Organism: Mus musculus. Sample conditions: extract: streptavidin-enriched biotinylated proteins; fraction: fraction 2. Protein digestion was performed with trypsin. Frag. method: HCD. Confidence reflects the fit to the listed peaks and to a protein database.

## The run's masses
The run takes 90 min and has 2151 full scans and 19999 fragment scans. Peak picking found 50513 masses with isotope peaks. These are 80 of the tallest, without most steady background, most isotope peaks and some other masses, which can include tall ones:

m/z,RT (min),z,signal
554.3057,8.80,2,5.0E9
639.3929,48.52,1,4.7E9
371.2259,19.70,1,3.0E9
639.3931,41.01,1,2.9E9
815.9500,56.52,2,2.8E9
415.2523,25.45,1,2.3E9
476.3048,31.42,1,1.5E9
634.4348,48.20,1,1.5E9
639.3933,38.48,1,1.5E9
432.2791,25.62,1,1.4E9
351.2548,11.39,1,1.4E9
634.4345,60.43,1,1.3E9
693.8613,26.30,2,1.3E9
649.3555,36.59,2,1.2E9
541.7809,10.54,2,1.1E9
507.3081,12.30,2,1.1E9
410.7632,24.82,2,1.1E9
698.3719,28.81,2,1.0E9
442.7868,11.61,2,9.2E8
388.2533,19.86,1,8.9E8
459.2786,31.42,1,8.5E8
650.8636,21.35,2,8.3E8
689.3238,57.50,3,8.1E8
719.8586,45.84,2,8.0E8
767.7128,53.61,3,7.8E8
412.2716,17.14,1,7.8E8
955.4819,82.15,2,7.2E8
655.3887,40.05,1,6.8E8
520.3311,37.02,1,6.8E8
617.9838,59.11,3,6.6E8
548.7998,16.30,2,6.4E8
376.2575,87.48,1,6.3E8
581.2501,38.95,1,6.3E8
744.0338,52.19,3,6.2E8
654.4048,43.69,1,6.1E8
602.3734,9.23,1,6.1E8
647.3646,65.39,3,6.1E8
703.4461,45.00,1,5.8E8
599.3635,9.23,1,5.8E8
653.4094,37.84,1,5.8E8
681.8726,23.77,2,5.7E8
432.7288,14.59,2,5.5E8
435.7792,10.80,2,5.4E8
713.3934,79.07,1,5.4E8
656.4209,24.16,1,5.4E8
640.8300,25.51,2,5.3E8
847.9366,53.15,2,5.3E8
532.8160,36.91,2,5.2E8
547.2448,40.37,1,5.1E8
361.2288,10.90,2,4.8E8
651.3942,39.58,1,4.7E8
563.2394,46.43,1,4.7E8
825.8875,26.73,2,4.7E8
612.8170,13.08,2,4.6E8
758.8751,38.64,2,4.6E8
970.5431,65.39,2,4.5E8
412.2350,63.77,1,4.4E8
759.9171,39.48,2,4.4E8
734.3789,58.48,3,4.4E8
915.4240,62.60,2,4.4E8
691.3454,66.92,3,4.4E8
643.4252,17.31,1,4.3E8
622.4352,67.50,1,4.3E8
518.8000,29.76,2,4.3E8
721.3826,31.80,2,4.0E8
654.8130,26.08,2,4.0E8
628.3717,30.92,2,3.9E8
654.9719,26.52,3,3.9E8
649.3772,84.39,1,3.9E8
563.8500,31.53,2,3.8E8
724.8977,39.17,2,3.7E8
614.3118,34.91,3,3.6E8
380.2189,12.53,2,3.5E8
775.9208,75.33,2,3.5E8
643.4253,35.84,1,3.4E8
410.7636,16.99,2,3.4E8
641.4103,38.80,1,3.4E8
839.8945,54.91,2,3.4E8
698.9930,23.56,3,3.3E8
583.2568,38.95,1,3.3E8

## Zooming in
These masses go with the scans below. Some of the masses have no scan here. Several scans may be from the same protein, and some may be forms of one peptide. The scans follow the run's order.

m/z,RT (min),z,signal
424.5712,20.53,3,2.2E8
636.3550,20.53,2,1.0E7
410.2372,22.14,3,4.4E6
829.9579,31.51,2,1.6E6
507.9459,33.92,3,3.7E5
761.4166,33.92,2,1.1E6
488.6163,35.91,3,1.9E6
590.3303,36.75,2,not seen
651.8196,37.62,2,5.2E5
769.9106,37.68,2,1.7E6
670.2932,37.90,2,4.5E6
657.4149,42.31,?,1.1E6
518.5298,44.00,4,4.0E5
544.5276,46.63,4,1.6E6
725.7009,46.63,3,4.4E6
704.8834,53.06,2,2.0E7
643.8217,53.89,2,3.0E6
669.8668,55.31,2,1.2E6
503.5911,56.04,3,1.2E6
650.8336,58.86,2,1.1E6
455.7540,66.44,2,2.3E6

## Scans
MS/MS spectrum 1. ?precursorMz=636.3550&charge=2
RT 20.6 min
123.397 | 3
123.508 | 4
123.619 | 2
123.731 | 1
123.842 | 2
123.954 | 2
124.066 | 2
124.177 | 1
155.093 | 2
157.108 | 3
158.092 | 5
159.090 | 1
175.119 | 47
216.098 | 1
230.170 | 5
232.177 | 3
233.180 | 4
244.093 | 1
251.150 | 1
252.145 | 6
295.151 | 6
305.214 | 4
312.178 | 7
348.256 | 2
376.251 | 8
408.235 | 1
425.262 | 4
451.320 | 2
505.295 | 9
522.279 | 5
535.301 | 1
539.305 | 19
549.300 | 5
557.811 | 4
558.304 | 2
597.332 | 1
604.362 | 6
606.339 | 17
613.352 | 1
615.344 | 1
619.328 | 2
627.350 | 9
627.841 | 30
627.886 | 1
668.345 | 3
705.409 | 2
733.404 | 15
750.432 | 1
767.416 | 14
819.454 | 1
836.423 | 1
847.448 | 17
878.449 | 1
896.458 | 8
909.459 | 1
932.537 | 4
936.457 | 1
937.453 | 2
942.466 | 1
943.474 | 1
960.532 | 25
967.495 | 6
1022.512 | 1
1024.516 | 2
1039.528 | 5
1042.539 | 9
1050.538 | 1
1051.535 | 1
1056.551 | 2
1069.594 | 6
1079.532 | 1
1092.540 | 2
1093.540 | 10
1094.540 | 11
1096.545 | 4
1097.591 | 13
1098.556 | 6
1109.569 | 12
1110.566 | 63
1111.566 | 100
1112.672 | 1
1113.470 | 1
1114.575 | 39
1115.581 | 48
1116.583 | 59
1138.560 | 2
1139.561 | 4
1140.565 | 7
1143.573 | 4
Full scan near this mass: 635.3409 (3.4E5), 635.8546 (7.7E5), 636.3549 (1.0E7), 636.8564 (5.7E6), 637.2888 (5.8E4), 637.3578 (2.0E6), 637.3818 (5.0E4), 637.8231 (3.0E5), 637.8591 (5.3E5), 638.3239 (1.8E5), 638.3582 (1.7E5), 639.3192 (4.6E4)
Possible identities:
  [+304.2071]-AEVENLHR: high
Fragment annotation: 157.11 -> y_1-H2O; 158.09 -> y_1-NH3; 175.12 -> y_1; 295.15 -> y_2-NH3; 305.21 -> cleaved tag; 312.18 -> y_2; 348.26 -> a_1; 376.25 -> b_1; 408.24 -> y_3-NH3; 425.26 -> y_3; 505.30 -> b_2; 522.28 -> y_4-NH3; 539.31 -> y_4; 549.30 -> b_7++; 604.36 -> b_3; 627.35 -> precursor-H2O++; 627.84 -> precursor-NH3++; 668.35 -> y_5; 705.41 -> a_4; 733.40 -> b_4; 767.42 -> y_6; 819.45 -> a_5; 847.45 -> b_5; 878.45 -> y_7-H2O; 896.46 -> y_7; 932.54 -> a_6; 960.53 -> b_6; 1069.59 -> a_7; 1097.59 -> b_7

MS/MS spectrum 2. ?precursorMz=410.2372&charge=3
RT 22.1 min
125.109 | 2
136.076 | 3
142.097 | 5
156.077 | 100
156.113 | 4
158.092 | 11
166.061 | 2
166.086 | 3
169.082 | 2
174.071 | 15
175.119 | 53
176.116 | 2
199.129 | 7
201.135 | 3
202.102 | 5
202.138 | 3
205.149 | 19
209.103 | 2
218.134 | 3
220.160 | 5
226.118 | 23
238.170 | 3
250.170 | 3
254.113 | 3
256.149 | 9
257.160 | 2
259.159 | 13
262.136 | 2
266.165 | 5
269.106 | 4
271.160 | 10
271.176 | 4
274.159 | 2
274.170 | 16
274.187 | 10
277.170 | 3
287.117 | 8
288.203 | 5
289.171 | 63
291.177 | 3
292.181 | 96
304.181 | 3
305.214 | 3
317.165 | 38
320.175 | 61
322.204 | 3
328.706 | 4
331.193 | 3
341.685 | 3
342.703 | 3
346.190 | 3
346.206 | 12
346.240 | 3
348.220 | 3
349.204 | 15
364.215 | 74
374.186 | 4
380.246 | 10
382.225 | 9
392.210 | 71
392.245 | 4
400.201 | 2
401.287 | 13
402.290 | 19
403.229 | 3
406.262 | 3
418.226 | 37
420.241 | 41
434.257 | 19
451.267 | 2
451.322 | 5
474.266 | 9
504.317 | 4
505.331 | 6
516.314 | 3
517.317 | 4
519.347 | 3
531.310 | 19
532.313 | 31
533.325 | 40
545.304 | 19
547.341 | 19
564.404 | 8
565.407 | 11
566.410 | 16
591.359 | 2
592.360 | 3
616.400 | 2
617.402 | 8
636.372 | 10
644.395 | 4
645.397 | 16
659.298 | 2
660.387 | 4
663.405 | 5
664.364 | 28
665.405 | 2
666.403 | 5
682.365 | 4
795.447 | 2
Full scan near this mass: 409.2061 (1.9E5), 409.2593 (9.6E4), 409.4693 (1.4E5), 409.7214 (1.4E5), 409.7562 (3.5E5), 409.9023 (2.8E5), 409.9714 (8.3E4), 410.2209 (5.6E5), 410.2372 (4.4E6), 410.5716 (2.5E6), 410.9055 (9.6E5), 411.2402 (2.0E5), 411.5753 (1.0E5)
Possible identities:
  [+304.2071]-ELHAAEVR: fairly high
Fragment annotation: 158.09 -> y_1-NH3; 175.12 -> y_1; 257.16 -> y_2-NH3; 274.19 -> y_2; 305.21 -> cleaved tag; 341.69 -> y_6++; 342.70 -> b_3++; 403.23 -> y_3; 406.26 -> a_1; 434.26 -> b_1; 474.27 -> y_4; 519.35 -> a_2; 545.30 -> y_5; 547.34 -> b_2; 682.37 -> y_6; 795.45 -> y_7

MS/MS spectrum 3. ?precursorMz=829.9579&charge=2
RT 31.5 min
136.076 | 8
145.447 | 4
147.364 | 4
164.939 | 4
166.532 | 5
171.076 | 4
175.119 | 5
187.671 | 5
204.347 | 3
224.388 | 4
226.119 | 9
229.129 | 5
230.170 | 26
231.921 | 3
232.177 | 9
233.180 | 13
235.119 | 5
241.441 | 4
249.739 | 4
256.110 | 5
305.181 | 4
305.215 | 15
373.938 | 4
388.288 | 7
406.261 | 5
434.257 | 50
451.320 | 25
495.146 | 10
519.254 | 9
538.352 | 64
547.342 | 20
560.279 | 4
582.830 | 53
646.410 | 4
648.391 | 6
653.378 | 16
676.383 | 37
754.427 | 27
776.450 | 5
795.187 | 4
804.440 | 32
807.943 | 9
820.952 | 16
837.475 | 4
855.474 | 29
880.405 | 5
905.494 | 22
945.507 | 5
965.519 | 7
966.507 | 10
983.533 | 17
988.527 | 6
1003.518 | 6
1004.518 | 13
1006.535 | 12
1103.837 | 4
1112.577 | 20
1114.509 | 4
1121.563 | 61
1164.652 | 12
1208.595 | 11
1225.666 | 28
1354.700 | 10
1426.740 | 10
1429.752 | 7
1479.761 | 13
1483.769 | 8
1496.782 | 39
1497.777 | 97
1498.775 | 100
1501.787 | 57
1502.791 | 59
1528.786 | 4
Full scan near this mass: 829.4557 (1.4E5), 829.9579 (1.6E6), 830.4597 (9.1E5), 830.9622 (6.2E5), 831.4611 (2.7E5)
Possible identities:
  [+304.2071]-ELEQTTDSK[+304.2071]: high
Fragment annotation: 305.22 -> cleaved tag; 406.26 -> a_1; 434.26 -> b_1; 451.32 -> y_1; 538.35 -> y_2; 547.34 -> b_2; 648.39 -> a_3; 653.38 -> y_3; 676.38 -> b_3; 754.43 -> y_4; 776.45 -> a_4; 804.44 -> b_4; 820.95 -> precursor-H2O++; 855.47 -> y_5; 905.49 -> b_5; 965.52 -> y_6-H2O; 966.51 -> y_6-NH3; 983.53 -> y_6; 988.53 -> b_6-H2O; 1006.54 -> b_6; 1112.58 -> y_7; 1121.56 -> b_7; 1208.60 -> b_8; 1225.67 -> y_8

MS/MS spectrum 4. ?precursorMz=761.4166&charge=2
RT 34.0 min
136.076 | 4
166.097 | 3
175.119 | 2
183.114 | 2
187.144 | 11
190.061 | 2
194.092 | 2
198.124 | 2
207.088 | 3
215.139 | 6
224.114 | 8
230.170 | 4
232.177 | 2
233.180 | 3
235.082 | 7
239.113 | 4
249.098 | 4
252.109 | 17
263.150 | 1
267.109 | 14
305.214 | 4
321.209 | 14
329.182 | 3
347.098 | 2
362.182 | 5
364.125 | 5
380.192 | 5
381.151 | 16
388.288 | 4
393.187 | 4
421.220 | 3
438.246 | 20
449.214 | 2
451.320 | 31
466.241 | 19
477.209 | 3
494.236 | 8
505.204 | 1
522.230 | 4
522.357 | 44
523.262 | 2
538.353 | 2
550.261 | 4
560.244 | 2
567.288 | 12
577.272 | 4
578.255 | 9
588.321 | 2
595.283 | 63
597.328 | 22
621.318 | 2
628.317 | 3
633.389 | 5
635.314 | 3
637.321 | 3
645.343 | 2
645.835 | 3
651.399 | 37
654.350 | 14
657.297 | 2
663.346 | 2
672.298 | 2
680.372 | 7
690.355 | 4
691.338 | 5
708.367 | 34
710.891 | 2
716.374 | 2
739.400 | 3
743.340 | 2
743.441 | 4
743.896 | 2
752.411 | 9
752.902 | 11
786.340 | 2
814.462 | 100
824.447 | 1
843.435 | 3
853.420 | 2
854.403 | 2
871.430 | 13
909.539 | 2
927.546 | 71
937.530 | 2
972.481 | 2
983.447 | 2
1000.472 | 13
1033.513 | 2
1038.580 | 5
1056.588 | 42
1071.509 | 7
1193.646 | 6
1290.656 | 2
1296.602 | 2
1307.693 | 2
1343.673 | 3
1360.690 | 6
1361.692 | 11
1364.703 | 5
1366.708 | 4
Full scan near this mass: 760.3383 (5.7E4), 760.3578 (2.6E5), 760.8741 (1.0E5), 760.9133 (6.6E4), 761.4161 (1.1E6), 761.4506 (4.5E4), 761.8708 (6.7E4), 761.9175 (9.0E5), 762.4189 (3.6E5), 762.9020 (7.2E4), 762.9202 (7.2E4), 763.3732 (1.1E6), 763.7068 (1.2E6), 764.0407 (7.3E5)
Possible identities:
  TLNHEIYEAK[+304.2071]: high
Fragment annotation: 136.08 -> Y immonium; 187.14 -> a_2; 215.14 -> b_2; 224.11 -> int NH-CO; 239.11 -> int HE-CO; 249.10 -> int HE-H2O; 252.11 -> int NH; 267.11 -> int HE; 305.21 -> cleaved tag; 329.18 -> b_3; 362.18 -> int HEI-H2O; 380.19 -> int HEI; 381.15 -> int NHE; 438.25 -> a_4; 449.21 -> b_4-NH3; 451.32 -> y_1; 466.24 -> b_4; 494.24 -> int LNHE; 522.36 -> y_2; 567.29 -> a_5; 577.27 -> b_5-H2O; 578.26 -> b_5-NH3; 588.32 -> y_7-H2O++; 595.28 -> b_5; 597.33 -> y_7++; 633.39 -> y_3-H2O; 645.34 -> y_8-H2O++; 645.84 -> y_8-NH3++; 651.40 -> y_3; 654.35 -> y_8++; 680.37 -> a_6; 690.36 -> b_6-H2O; 691.34 -> b_6-NH3; 708.37 -> b_6; 710.89 -> y_9++; 752.41 -> precursor-H2O++; 752.90 -> precursor-NH3++; 814.46 -> y_4; 843.44 -> a_7; 853.42 -> b_7-H2O; 854.40 -> b_7-NH3; 871.43 -> b_7; 909.54 -> y_5-H2O; 927.55 -> y_5; 972.48 -> a_8; 983.45 -> b_8-NH3; 1000.47 -> b_8; 1038.58 -> y_6-H2O; 1056.59 -> y_6; 1071.51 -> b_9; 1193.65 -> y_7; 1290.66 -> y_8-NH3; 1307.69 -> y_8

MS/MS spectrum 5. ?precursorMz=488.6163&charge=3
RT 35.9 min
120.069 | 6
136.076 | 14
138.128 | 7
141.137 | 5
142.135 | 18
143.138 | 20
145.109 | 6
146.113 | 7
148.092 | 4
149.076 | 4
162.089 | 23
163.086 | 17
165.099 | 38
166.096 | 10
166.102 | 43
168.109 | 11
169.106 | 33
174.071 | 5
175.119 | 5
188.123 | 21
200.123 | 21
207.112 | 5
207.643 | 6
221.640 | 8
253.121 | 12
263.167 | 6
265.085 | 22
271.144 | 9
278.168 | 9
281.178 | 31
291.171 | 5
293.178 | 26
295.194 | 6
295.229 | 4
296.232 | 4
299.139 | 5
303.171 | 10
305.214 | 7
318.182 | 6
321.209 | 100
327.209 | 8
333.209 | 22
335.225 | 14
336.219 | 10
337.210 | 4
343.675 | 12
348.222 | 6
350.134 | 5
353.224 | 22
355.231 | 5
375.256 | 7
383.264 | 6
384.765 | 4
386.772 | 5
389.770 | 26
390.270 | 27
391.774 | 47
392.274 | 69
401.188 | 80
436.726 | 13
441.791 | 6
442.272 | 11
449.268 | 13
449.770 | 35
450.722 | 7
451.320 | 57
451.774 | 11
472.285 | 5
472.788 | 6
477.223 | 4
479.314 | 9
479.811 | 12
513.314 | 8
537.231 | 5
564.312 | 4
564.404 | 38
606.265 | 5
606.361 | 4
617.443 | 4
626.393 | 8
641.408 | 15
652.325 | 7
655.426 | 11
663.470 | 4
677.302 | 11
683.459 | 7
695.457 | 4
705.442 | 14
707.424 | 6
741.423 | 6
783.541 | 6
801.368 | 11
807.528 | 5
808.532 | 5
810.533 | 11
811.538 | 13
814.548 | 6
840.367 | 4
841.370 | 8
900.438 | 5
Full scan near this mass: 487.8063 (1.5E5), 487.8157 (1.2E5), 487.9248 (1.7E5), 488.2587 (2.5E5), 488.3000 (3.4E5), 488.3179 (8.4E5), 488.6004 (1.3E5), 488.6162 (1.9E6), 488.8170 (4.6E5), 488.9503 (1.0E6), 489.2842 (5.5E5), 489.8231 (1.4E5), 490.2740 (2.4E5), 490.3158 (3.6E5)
Possible identities:
  [+304.2071]-HEDDVLK[+304.2071]: fairly high
Fragment annotation: 221.64 -> b_1++; 305.21 -> cleaved tag; 343.68 -> b_3++; 401.19 -> b_4++; 442.27 -> b_1; 450.72 -> b_5++; 451.32 -> y_1; 564.40 -> y_2; 663.47 -> y_3; 801.37 -> b_4; 900.44 -> b_5

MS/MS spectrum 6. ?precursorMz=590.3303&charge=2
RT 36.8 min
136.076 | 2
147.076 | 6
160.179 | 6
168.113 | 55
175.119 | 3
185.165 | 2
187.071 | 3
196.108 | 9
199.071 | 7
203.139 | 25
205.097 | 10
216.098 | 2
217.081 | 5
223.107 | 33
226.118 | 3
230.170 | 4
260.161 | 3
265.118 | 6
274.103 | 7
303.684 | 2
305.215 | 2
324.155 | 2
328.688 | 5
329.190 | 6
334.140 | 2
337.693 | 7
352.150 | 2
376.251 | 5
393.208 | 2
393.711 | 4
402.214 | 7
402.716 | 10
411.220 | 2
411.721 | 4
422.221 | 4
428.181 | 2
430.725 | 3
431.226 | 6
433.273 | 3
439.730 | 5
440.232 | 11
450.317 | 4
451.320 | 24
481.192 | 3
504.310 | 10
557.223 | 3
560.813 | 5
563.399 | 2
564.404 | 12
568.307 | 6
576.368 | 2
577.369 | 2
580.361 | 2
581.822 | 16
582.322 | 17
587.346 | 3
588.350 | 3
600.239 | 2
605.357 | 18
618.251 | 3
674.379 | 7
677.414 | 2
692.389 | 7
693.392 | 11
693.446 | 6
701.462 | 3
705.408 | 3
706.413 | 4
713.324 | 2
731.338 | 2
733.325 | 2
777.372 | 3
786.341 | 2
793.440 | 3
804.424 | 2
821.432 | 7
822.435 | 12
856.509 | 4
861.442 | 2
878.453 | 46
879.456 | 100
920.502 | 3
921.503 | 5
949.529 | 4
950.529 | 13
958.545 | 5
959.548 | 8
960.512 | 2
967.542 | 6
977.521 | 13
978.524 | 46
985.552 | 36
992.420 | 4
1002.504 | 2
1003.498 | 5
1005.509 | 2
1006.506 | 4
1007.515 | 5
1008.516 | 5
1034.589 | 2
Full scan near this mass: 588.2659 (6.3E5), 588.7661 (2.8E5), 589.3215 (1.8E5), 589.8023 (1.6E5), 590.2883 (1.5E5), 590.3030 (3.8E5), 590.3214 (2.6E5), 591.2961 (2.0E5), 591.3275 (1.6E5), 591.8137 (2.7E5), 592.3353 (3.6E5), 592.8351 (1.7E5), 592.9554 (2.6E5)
Possible identities:
  [+304.2071]-AGATSEGVLA: high
Fragment annotation: 203.14 -> y_2; 305.22 -> cleaved tag; 376.25 -> b_1; 433.27 -> b_2; 504.31 -> b_3; 581.82 -> precursor-NH3++; 582.32 -> precursor-NH3++ iso1; 587.35 -> b_4-H2O; 605.36 -> b_4; 674.38 -> b_5-H2O; 692.39 -> b_5; 793.44 -> a_6; 821.43 -> b_6; 878.45 -> b_7; 949.53 -> a_8; 977.52 -> b_8

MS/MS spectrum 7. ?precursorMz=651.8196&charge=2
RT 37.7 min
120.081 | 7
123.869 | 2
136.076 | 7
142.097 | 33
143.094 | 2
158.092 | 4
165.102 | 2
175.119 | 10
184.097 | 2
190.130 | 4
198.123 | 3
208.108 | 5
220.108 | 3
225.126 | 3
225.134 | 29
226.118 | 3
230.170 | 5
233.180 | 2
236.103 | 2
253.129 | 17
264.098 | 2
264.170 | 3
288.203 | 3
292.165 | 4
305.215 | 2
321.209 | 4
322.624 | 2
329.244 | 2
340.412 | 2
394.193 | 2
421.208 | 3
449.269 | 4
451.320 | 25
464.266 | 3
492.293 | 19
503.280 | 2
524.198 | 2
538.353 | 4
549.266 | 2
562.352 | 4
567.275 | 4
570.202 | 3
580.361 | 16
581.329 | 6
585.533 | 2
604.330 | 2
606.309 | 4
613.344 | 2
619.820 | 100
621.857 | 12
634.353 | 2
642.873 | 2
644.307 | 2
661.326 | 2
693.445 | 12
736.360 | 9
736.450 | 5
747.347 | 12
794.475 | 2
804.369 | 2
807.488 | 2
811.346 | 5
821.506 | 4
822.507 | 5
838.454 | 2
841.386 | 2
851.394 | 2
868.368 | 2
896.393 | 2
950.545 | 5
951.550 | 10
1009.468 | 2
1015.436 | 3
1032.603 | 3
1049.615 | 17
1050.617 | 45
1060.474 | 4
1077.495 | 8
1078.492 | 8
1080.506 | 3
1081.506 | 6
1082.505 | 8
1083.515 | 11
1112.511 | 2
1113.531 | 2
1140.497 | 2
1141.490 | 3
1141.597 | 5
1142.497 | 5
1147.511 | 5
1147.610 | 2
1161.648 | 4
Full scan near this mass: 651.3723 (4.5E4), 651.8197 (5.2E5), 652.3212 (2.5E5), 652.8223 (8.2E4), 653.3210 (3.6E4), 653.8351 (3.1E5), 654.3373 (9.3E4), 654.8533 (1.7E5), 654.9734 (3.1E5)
Possible identities:
  [+304.2071]-M[+15.9949]DEDGFLR: fairly high
Fragment annotation: 120.08 -> F immonium; 158.09 -> y_1-NH3; 175.12 -> y_1; 288.20 -> y_2; 305.22 -> cleaved tag; 492.29 -> y_4; 503.28 -> b_2-CH4SO; 549.27 -> b_2-H2O; 567.28 -> b_2; 619.82 -> precursor-CH4SO++; 736.36 -> y_6; 747.35 -> b_4-CH4SO; 804.37 -> b_5-CH4SO; 811.35 -> b_4; 851.39 -> y_7; 868.37 -> b_5; 1015.44 -> b_6

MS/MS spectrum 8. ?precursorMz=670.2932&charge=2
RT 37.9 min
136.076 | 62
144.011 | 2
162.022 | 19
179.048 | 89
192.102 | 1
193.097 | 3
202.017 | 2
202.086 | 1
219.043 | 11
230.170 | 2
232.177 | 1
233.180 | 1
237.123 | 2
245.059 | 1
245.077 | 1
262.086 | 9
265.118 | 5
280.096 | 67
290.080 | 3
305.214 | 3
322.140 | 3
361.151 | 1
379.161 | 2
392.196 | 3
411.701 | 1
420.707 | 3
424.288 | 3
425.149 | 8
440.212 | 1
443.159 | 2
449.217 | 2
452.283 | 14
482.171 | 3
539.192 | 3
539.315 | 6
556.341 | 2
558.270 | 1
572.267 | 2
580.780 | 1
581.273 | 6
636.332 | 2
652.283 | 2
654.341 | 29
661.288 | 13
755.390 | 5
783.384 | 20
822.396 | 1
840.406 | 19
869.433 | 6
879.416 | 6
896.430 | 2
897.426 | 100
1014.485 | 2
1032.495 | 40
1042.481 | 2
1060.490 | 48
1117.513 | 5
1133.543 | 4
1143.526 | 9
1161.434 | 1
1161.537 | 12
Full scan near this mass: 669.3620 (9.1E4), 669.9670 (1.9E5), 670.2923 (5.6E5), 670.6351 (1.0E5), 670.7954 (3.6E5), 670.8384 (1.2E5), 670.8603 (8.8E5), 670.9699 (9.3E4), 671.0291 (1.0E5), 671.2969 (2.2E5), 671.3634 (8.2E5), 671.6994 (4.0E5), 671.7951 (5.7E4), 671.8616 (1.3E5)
Possible identities:
  [+304.2071]-FSDEGGYTC[+57.0215]: high
Fragment annotation: 136.08 -> Y immonium; 179.05 -> y_1; 237.12 -> int YT-CO; 245.08 -> int DE; 262.09 -> y_2-H2O; 265.12 -> int YT; 280.10 -> y_2; 305.21 -> cleaved tag; 322.14 -> int GYT; 379.16 -> int GGYT; 424.29 -> a_1; 425.15 -> y_3-H2O; 443.16 -> y_3; 452.28 -> b_1; 482.17 -> y_4-H2O; 539.19 -> y_5-H2O; 539.32 -> b_2; 636.33 -> b_3-H2O; 654.34 -> b_3; 661.29 -> precursor-H2O++; 755.39 -> a_4; 783.38 -> b_4; 822.40 -> b_5-H2O; 840.41 -> b_5; 869.43 -> a_6; 879.42 -> b_6-H2O; 897.43 -> b_6; 1032.50 -> a_7; 1042.48 -> b_7-H2O; 1060.49 -> b_7; 1133.54 -> a_8; 1143.53 -> b_8-H2O; 1161.54 -> b_8

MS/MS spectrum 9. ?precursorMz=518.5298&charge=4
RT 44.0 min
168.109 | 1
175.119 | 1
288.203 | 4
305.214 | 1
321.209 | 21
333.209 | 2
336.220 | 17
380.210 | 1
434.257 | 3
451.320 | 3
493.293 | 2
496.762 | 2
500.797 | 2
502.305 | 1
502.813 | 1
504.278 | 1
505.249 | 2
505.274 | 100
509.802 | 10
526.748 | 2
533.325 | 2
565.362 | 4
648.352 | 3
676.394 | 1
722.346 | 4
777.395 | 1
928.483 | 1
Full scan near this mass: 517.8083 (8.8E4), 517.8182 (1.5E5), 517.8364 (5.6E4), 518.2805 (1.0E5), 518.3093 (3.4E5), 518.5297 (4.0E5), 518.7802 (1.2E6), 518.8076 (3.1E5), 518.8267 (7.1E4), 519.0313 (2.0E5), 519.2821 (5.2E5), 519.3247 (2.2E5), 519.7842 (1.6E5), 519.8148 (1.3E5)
Possible identities:
  [+304.2071]-EVDEQM[+15.9949]LNVQNK[+304.2071]: fairly high
Fragment annotation: 305.21 -> cleaved tag; 434.26 -> b_1; 451.32 -> y_1; 533.33 -> b_2; 565.36 -> y_2; 648.35 -> b_3; 676.39 -> y_3-NH3; 777.40 -> b_4

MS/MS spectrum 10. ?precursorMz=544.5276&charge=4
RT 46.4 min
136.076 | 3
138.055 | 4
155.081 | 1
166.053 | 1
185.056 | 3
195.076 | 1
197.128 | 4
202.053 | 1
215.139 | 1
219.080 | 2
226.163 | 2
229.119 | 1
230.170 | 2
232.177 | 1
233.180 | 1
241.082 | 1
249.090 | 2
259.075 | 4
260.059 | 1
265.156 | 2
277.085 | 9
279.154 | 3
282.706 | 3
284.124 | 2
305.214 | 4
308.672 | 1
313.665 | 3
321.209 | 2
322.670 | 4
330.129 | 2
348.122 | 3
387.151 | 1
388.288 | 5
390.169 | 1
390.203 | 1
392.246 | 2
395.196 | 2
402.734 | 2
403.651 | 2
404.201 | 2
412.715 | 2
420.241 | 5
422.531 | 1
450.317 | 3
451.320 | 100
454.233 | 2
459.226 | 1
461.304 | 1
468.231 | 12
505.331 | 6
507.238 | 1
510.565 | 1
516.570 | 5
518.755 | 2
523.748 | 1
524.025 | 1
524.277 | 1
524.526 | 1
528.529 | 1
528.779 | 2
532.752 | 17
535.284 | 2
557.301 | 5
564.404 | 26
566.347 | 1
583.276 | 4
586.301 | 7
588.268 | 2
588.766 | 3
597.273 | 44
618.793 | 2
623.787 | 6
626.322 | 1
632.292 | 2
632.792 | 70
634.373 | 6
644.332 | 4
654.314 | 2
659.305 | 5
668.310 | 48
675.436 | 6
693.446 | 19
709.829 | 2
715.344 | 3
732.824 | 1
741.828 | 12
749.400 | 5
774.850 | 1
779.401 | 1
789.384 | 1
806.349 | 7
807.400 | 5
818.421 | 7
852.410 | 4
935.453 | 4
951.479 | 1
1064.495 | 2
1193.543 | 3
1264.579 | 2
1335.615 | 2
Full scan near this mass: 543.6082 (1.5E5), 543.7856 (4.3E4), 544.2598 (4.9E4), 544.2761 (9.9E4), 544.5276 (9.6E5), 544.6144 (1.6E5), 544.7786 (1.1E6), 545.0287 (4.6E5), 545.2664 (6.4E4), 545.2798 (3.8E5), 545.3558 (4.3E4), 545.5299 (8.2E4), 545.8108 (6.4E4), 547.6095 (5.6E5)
Possible identities:
  [+304.2071]-DHSYQEEAAM[+15.9949]ELK[+304.2071]: high
Fragment annotation: 136.08 -> Y immonium; 219.08 -> int AM[+15.9949]; 226.16 -> y_1++; 249.09 -> int M[+15.9949]E-CO; 259.08 -> int M[+15.9949]E-H2O; 277.09 -> int M[+15.9949]E; 279.15 -> b_2++; 282.71 -> y_2++; 305.21 -> cleaved tag; 313.67 -> b_3-H2O++; 322.67 -> b_3++; 330.13 -> int EEA; 348.12 -> int AM[+15.9949]E; 387.15 -> int QEE; 390.17 -> int M[+15.9949]EL; 392.25 -> a_1; 395.20 -> b_4-H2O++; 404.20 -> b_4++; 420.24 -> b_1; 451.32 -> y_1; 459.23 -> b_5-H2O++; 468.23 -> b_5++; 523.75 -> b_6-H2O++; 528.53 -> precursor-CH4SO++++; 528.78 -> precursor-CH4SO++++ iso1; 532.75 -> b_6++; 557.30 -> b_2; 564.40 -> y_2; 588.27 -> b_7-H2O++; 588.77 -> b_7-NH3++; 597.27 -> b_7++; 623.79 -> b_8-H2O++; 626.32 -> b_3-H2O; 632.79 -> b_8++; 644.33 -> b_3; 659.31 -> b_9-H2O++; 668.31 -> b_9++; 675.44 -> y_3-H2O; 693.45 -> y_3; 732.82 -> b_10-H2O++; 741.83 -> b_10++; 779.40 -> a_4; 789.38 -> b_4-H2O; 806.35 -> b_11++; 807.40 -> b_4; 935.45 -> b_5; 1064.50 -> b_6; 1193.54 -> b_7; 1264.58 -> b_8; 1335.62 -> b_9

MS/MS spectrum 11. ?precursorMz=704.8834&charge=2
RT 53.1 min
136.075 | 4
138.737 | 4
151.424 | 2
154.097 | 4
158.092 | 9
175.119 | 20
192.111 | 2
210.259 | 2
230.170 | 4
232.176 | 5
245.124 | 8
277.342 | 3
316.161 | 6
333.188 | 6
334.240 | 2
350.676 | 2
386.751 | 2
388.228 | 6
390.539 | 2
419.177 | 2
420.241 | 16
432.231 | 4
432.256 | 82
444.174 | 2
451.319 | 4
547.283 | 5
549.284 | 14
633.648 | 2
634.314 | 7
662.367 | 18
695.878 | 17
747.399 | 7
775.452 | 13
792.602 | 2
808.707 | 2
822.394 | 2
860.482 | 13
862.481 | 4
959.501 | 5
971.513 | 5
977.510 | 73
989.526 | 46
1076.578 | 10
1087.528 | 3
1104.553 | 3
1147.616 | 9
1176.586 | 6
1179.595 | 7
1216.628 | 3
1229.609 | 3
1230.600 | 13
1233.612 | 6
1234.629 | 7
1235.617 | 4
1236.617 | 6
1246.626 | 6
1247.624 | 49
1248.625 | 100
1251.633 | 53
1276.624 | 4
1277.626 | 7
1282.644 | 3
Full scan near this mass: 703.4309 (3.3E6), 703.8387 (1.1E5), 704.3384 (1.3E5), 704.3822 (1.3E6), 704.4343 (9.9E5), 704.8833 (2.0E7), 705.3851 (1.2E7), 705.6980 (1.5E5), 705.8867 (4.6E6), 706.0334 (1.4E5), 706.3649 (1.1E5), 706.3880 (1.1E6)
Possible identities:
  [+304.2071]-DEILSDVASR: high
Fragment annotation: 158.09 -> y_1-NH3; 175.12 -> y_1; 245.12 -> y_2-NH3; 316.16 -> y_3-NH3; 333.19 -> y_3; 420.24 -> b_1; 432.26 -> y_4; 547.28 -> y_5; 549.28 -> b_2; 634.31 -> y_6; 662.37 -> b_3; 695.88 -> precursor-H2O++; 747.40 -> y_7; 775.45 -> b_4; 860.48 -> y_8; 862.48 -> b_5; 959.50 -> b_6-H2O; 971.51 -> y_9-H2O; 977.51 -> b_6; 989.53 -> y_9; 1076.58 -> b_7; 1147.62 -> b_8; 1216.63 -> b_9-H2O

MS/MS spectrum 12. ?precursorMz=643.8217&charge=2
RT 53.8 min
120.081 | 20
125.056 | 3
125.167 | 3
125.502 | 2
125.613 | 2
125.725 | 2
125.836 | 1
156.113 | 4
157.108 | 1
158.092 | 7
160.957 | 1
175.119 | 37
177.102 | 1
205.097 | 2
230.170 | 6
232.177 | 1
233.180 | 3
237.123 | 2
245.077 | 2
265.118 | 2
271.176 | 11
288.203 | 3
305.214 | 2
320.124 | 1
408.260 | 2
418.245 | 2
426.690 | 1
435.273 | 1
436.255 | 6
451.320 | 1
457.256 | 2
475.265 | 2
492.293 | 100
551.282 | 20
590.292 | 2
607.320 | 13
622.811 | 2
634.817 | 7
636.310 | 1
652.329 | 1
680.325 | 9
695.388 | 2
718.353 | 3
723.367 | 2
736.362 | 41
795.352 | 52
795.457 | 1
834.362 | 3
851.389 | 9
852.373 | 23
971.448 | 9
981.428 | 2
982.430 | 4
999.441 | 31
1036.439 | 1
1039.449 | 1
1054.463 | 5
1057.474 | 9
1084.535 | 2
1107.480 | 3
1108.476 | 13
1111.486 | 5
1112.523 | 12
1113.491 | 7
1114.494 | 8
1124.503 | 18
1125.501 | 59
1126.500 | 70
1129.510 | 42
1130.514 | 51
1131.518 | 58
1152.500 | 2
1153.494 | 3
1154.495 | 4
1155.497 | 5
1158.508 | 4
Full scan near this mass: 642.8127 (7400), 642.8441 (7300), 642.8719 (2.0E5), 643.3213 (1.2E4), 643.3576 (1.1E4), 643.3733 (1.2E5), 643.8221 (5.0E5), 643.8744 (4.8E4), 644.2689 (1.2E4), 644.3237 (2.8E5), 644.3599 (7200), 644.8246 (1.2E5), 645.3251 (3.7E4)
Compared with scan 7, the neutral mass is about 16.00 Da lighter. Recurring here: that scan's y_1, y_2, y_4, y_6 and y_7. Shifted by that mass: that scan's b_2 to 551.28, b_4 to 795.35, b_5 to 852.37, b_6 to 999.44.
Possible identities:
  [+304.2071]-MDEDGFLR: high
Fragment annotation: 120.08 -> F immonium; 157.11 -> y_1-H2O; 158.09 -> y_1-NH3; 175.12 -> y_1; 177.10 -> int GF-CO; 205.10 -> int GF; 245.08 -> int DE; 271.18 -> y_2-NH3; 288.20 -> y_2; 305.21 -> cleaved tag; 320.12 -> int DGF; 408.26 -> a_1; 418.25 -> y_3-NH3; 435.27 -> y_3; 436.26 -> b_1; 475.27 -> y_4-NH3; 492.29 -> y_4; 551.28 -> b_2; 590.29 -> y_5-NH3; 607.32 -> y_5; 634.82 -> precursor-H2O++; 652.33 -> a_3; 680.33 -> b_3; 718.35 -> y_6-H2O; 736.36 -> y_6; 795.35 -> b_4; 834.36 -> b_5-H2O; 851.39 -> y_7; 852.37 -> b_5; 971.45 -> a_6; 981.43 -> b_6-H2O; 999.44 -> b_6; 1084.54 -> a_7; 1112.52 -> b_7

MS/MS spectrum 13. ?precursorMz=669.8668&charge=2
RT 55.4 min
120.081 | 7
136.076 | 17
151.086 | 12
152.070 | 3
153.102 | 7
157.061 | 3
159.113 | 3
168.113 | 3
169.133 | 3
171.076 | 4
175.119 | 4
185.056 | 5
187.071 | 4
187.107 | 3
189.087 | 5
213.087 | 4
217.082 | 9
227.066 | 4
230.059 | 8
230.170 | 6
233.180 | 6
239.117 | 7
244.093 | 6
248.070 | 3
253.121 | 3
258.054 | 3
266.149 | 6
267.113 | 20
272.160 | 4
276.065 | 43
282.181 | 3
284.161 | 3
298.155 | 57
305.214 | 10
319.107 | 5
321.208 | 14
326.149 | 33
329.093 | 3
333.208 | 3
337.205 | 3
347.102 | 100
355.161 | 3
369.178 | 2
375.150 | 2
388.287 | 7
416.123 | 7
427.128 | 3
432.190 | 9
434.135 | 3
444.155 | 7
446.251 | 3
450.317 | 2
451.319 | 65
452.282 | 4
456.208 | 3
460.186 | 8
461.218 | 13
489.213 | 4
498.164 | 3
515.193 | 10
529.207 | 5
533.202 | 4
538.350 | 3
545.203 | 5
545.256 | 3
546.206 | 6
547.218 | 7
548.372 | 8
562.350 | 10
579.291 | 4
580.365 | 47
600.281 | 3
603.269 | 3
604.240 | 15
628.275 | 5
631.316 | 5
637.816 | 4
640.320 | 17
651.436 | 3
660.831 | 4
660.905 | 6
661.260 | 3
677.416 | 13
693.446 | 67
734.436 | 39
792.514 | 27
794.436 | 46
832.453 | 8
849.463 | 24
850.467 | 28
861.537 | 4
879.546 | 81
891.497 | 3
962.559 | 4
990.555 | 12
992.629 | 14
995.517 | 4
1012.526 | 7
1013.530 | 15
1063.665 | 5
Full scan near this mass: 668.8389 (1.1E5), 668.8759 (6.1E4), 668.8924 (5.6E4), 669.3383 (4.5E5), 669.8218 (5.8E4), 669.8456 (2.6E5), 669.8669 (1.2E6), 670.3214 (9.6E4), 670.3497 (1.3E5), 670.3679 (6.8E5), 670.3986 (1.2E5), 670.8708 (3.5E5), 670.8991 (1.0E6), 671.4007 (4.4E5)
Possible identities:
  C[+57.0215]DAISVLEK[+304.2071]: high
Fragment annotation: 159.11 -> int SV-CO; 187.07 -> int DA; 187.11 -> int SV; 248.07 -> a_2; 258.05 -> b_2-H2O; 272.16 -> int AIS; 276.07 -> b_2; 305.21 -> cleaved tag; 319.11 -> a_3; 329.09 -> b_3-H2O; 347.10 -> b_3; 432.19 -> a_4; 451.32 -> y_1; 460.19 -> b_4; 529.21 -> b_5-H2O; 547.22 -> b_5; 562.35 -> y_2-H2O; 580.37 -> y_2; 628.28 -> b_6-H2O; 693.45 -> y_3; 792.51 -> y_4; 861.54 -> y_5-H2O; 879.55 -> y_5; 992.63 -> y_6; 1063.67 -> y_7

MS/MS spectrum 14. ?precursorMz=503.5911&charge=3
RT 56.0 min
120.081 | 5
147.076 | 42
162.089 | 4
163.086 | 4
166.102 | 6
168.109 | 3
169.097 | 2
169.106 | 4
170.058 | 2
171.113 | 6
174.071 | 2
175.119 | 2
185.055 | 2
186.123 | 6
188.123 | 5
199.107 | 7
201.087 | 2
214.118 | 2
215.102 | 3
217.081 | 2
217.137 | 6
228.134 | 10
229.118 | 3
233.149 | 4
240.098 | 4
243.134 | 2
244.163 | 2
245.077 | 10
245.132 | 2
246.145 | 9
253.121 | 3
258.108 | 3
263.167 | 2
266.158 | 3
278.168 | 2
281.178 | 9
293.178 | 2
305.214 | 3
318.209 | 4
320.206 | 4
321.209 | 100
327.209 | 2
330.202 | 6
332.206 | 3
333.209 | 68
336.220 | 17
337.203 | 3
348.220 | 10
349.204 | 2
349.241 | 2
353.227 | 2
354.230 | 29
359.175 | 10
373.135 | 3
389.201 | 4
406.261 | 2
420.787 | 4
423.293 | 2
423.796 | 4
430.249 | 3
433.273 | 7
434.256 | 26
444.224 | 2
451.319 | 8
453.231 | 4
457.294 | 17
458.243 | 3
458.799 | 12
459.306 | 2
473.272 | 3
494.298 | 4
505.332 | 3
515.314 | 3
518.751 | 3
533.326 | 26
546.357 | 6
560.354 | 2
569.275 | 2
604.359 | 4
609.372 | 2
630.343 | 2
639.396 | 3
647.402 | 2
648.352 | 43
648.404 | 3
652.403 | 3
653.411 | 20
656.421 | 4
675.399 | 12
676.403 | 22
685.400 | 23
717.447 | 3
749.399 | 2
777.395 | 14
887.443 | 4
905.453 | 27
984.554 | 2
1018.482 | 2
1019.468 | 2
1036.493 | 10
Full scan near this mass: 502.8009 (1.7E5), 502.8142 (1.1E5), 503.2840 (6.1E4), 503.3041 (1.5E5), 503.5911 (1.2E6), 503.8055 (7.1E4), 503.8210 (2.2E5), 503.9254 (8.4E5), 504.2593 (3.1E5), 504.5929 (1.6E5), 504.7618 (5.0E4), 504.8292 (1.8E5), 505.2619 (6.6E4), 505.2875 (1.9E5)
Against scan 9, this peptide measures about 562.34 Da lighter. The peaks in common include scan 9's b_1, b_2, b_3 and b_4.
Possible identities:
  [+304.2071]-EVDEQMLNVQ: high
Fragment annotation: 147.08 -> y_1; 228.13 -> y_2-H2O; 229.12 -> y_2-NH3; 246.15 -> y_2; 305.21 -> cleaved tag; 359.18 -> y_9+++; 373.14 -> int DEQ; 406.26 -> a_1; 434.26 -> b_1; 458.24 -> int MLNV; 473.27 -> y_4; 505.33 -> a_2; 515.31 -> b_2-H2O; 533.33 -> b_2; 630.34 -> b_3-H2O; 648.35 -> b_3; 749.40 -> a_4; 777.40 -> b_4; 887.44 -> b_5-H2O; 905.45 -> b_5; 1018.48 -> b_6-H2O; 1019.47 -> b_6-NH3; 1036.49 -> b_6

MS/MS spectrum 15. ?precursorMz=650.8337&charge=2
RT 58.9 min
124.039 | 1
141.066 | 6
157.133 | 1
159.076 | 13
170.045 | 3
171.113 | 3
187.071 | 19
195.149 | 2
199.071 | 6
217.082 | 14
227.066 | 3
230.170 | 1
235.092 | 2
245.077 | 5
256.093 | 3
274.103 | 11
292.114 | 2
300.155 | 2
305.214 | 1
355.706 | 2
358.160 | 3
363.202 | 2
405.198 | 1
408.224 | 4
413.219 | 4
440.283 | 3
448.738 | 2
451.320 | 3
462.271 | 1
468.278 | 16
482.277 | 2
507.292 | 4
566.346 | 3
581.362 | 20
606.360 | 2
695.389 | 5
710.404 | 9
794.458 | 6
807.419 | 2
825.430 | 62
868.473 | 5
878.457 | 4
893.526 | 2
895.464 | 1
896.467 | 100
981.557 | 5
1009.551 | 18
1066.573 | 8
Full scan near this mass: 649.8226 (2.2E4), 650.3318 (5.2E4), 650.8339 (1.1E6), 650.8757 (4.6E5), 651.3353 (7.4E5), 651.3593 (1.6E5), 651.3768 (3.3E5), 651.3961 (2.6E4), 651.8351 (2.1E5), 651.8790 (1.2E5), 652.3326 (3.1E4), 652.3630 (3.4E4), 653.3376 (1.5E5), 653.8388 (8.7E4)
Possible identities:
  [+304.2071]-YIEDAIGES: high
Fragment annotation: 159.08 -> int DA-CO; 171.11 -> int IG; 187.07 -> int DA; 217.08 -> y_2-H2O; 227.07 -> int ED-H2O; 235.09 -> y_2; 245.08 -> int ED; 274.10 -> y_3-H2O; 292.11 -> y_3; 300.16 -> int DAI; 305.21 -> cleaved tag; 358.16 -> int IED; 405.20 -> y_4; 440.28 -> a_1; 468.28 -> b_1; 581.36 -> b_2; 710.40 -> b_3; 807.42 -> b_4-H2O; 825.43 -> b_4; 868.47 -> a_5; 878.46 -> b_5-H2O; 896.47 -> b_5; 981.56 -> a_6; 1009.55 -> b_6; 1066.57 -> b_7

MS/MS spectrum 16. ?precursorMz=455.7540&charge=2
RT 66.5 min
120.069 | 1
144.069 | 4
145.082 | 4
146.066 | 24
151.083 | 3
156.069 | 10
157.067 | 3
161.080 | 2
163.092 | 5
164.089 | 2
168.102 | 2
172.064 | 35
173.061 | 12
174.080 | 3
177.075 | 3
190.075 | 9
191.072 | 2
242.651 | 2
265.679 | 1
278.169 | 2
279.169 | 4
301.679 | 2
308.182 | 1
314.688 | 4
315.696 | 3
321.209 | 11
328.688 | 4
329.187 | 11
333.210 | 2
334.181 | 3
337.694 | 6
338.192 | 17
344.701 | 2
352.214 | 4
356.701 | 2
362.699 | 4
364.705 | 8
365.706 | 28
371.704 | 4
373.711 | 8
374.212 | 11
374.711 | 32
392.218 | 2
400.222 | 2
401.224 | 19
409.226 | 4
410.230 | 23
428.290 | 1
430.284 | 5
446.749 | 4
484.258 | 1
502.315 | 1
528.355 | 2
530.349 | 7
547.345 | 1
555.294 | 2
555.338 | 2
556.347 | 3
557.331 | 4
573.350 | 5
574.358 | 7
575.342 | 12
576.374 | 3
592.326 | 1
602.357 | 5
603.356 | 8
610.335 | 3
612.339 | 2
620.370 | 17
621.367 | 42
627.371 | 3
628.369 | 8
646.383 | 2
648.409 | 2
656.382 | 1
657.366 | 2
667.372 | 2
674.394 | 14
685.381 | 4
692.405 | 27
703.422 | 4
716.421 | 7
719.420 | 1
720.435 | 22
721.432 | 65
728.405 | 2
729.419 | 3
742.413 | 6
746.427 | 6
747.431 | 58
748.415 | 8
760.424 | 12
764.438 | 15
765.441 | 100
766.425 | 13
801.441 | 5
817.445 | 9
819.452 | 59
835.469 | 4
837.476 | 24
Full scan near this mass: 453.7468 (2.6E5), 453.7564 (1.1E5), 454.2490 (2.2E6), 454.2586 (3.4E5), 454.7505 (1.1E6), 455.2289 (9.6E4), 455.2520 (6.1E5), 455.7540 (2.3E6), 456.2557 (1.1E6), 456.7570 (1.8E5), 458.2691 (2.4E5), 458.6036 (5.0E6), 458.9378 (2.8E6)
Possible identities: no confident match

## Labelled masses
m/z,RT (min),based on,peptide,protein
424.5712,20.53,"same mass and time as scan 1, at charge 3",[+304.2071]-AEVENLHR,Mog
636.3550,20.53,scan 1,[+304.2071]-AEVENLHR,Mog
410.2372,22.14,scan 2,[+304.2071]-ELHAAEVR,Stmn3
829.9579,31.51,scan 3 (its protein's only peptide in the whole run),[+304.2071]-ELEQTTDSK[+304.2071],Synrg (rests on one peptide)
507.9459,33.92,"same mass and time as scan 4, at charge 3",TLNHEIYEAK[+304.2071],Maob
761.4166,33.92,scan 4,TLNHEIYEAK[+304.2071],Maob
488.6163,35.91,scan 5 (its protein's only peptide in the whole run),[+304.2071]-HEDDVLK[+304.2071],Cyp4f15 (rests on one peptide)
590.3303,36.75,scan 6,[+304.2071]-AGATSEGVLA,Dync1li1
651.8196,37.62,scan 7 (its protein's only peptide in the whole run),[+304.2071]-M[+15.9949]DEDGFLR,Tenm4 (or a close relative) (rests on one peptide)
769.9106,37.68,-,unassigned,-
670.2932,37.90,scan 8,[+304.2071]-FSDEGGYTC[+57.0215],Mog
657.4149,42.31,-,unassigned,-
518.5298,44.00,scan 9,[+304.2071]-EVDEQM[+15.9949]LNVQNK[+304.2071],Tubb4b (or a close relative)
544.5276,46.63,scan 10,[+304.2071]-DHSYQEEAAM[+15.9949]ELK[+304.2071],Mog
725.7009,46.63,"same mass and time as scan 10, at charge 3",[+304.2071]-DHSYQEEAAM[+15.9949]ELK[+304.2071],Mog
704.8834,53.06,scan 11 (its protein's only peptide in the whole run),[+304.2071]-DEILSDVASR,Atg4b (rests on one peptide)
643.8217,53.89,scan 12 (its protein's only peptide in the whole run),[+304.2071]-MDEDGFLR,Tenm4 (or a close relative) (rests on one peptide)
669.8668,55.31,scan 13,C[+57.0215]DAISVLEK[+304.2071],Dync1li1
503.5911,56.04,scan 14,[+304.2071]-EVDEQMLNVQ,Tubb4b (or a close relative)
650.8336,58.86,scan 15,[+304.2071]-YIEDAIGES,Slc17a7
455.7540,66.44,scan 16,unassigned,-

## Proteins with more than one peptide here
- Scans 1, 8 and 10: 3 peptides of Myelin-oligodendrocyte glycoprotein (Mog, Q61885). These scans cover residues 118-126, 130-142 and 187-194 of its 246 residues.
- Scans 6 and 13: 2 peptides of Cytoplasmic dynein 1 light intermediate chain 1 (Dync1li1, Q8R1Q8). These scans cover residues 247-255 and 436-445 of its 523 residues.
- Scans 9 and 14: 2 peptides of Tubulin beta-4B chain (Tubb4b, P68372). These scans cover residues 325-336 of its 445 residues. Each could also come from a close relative.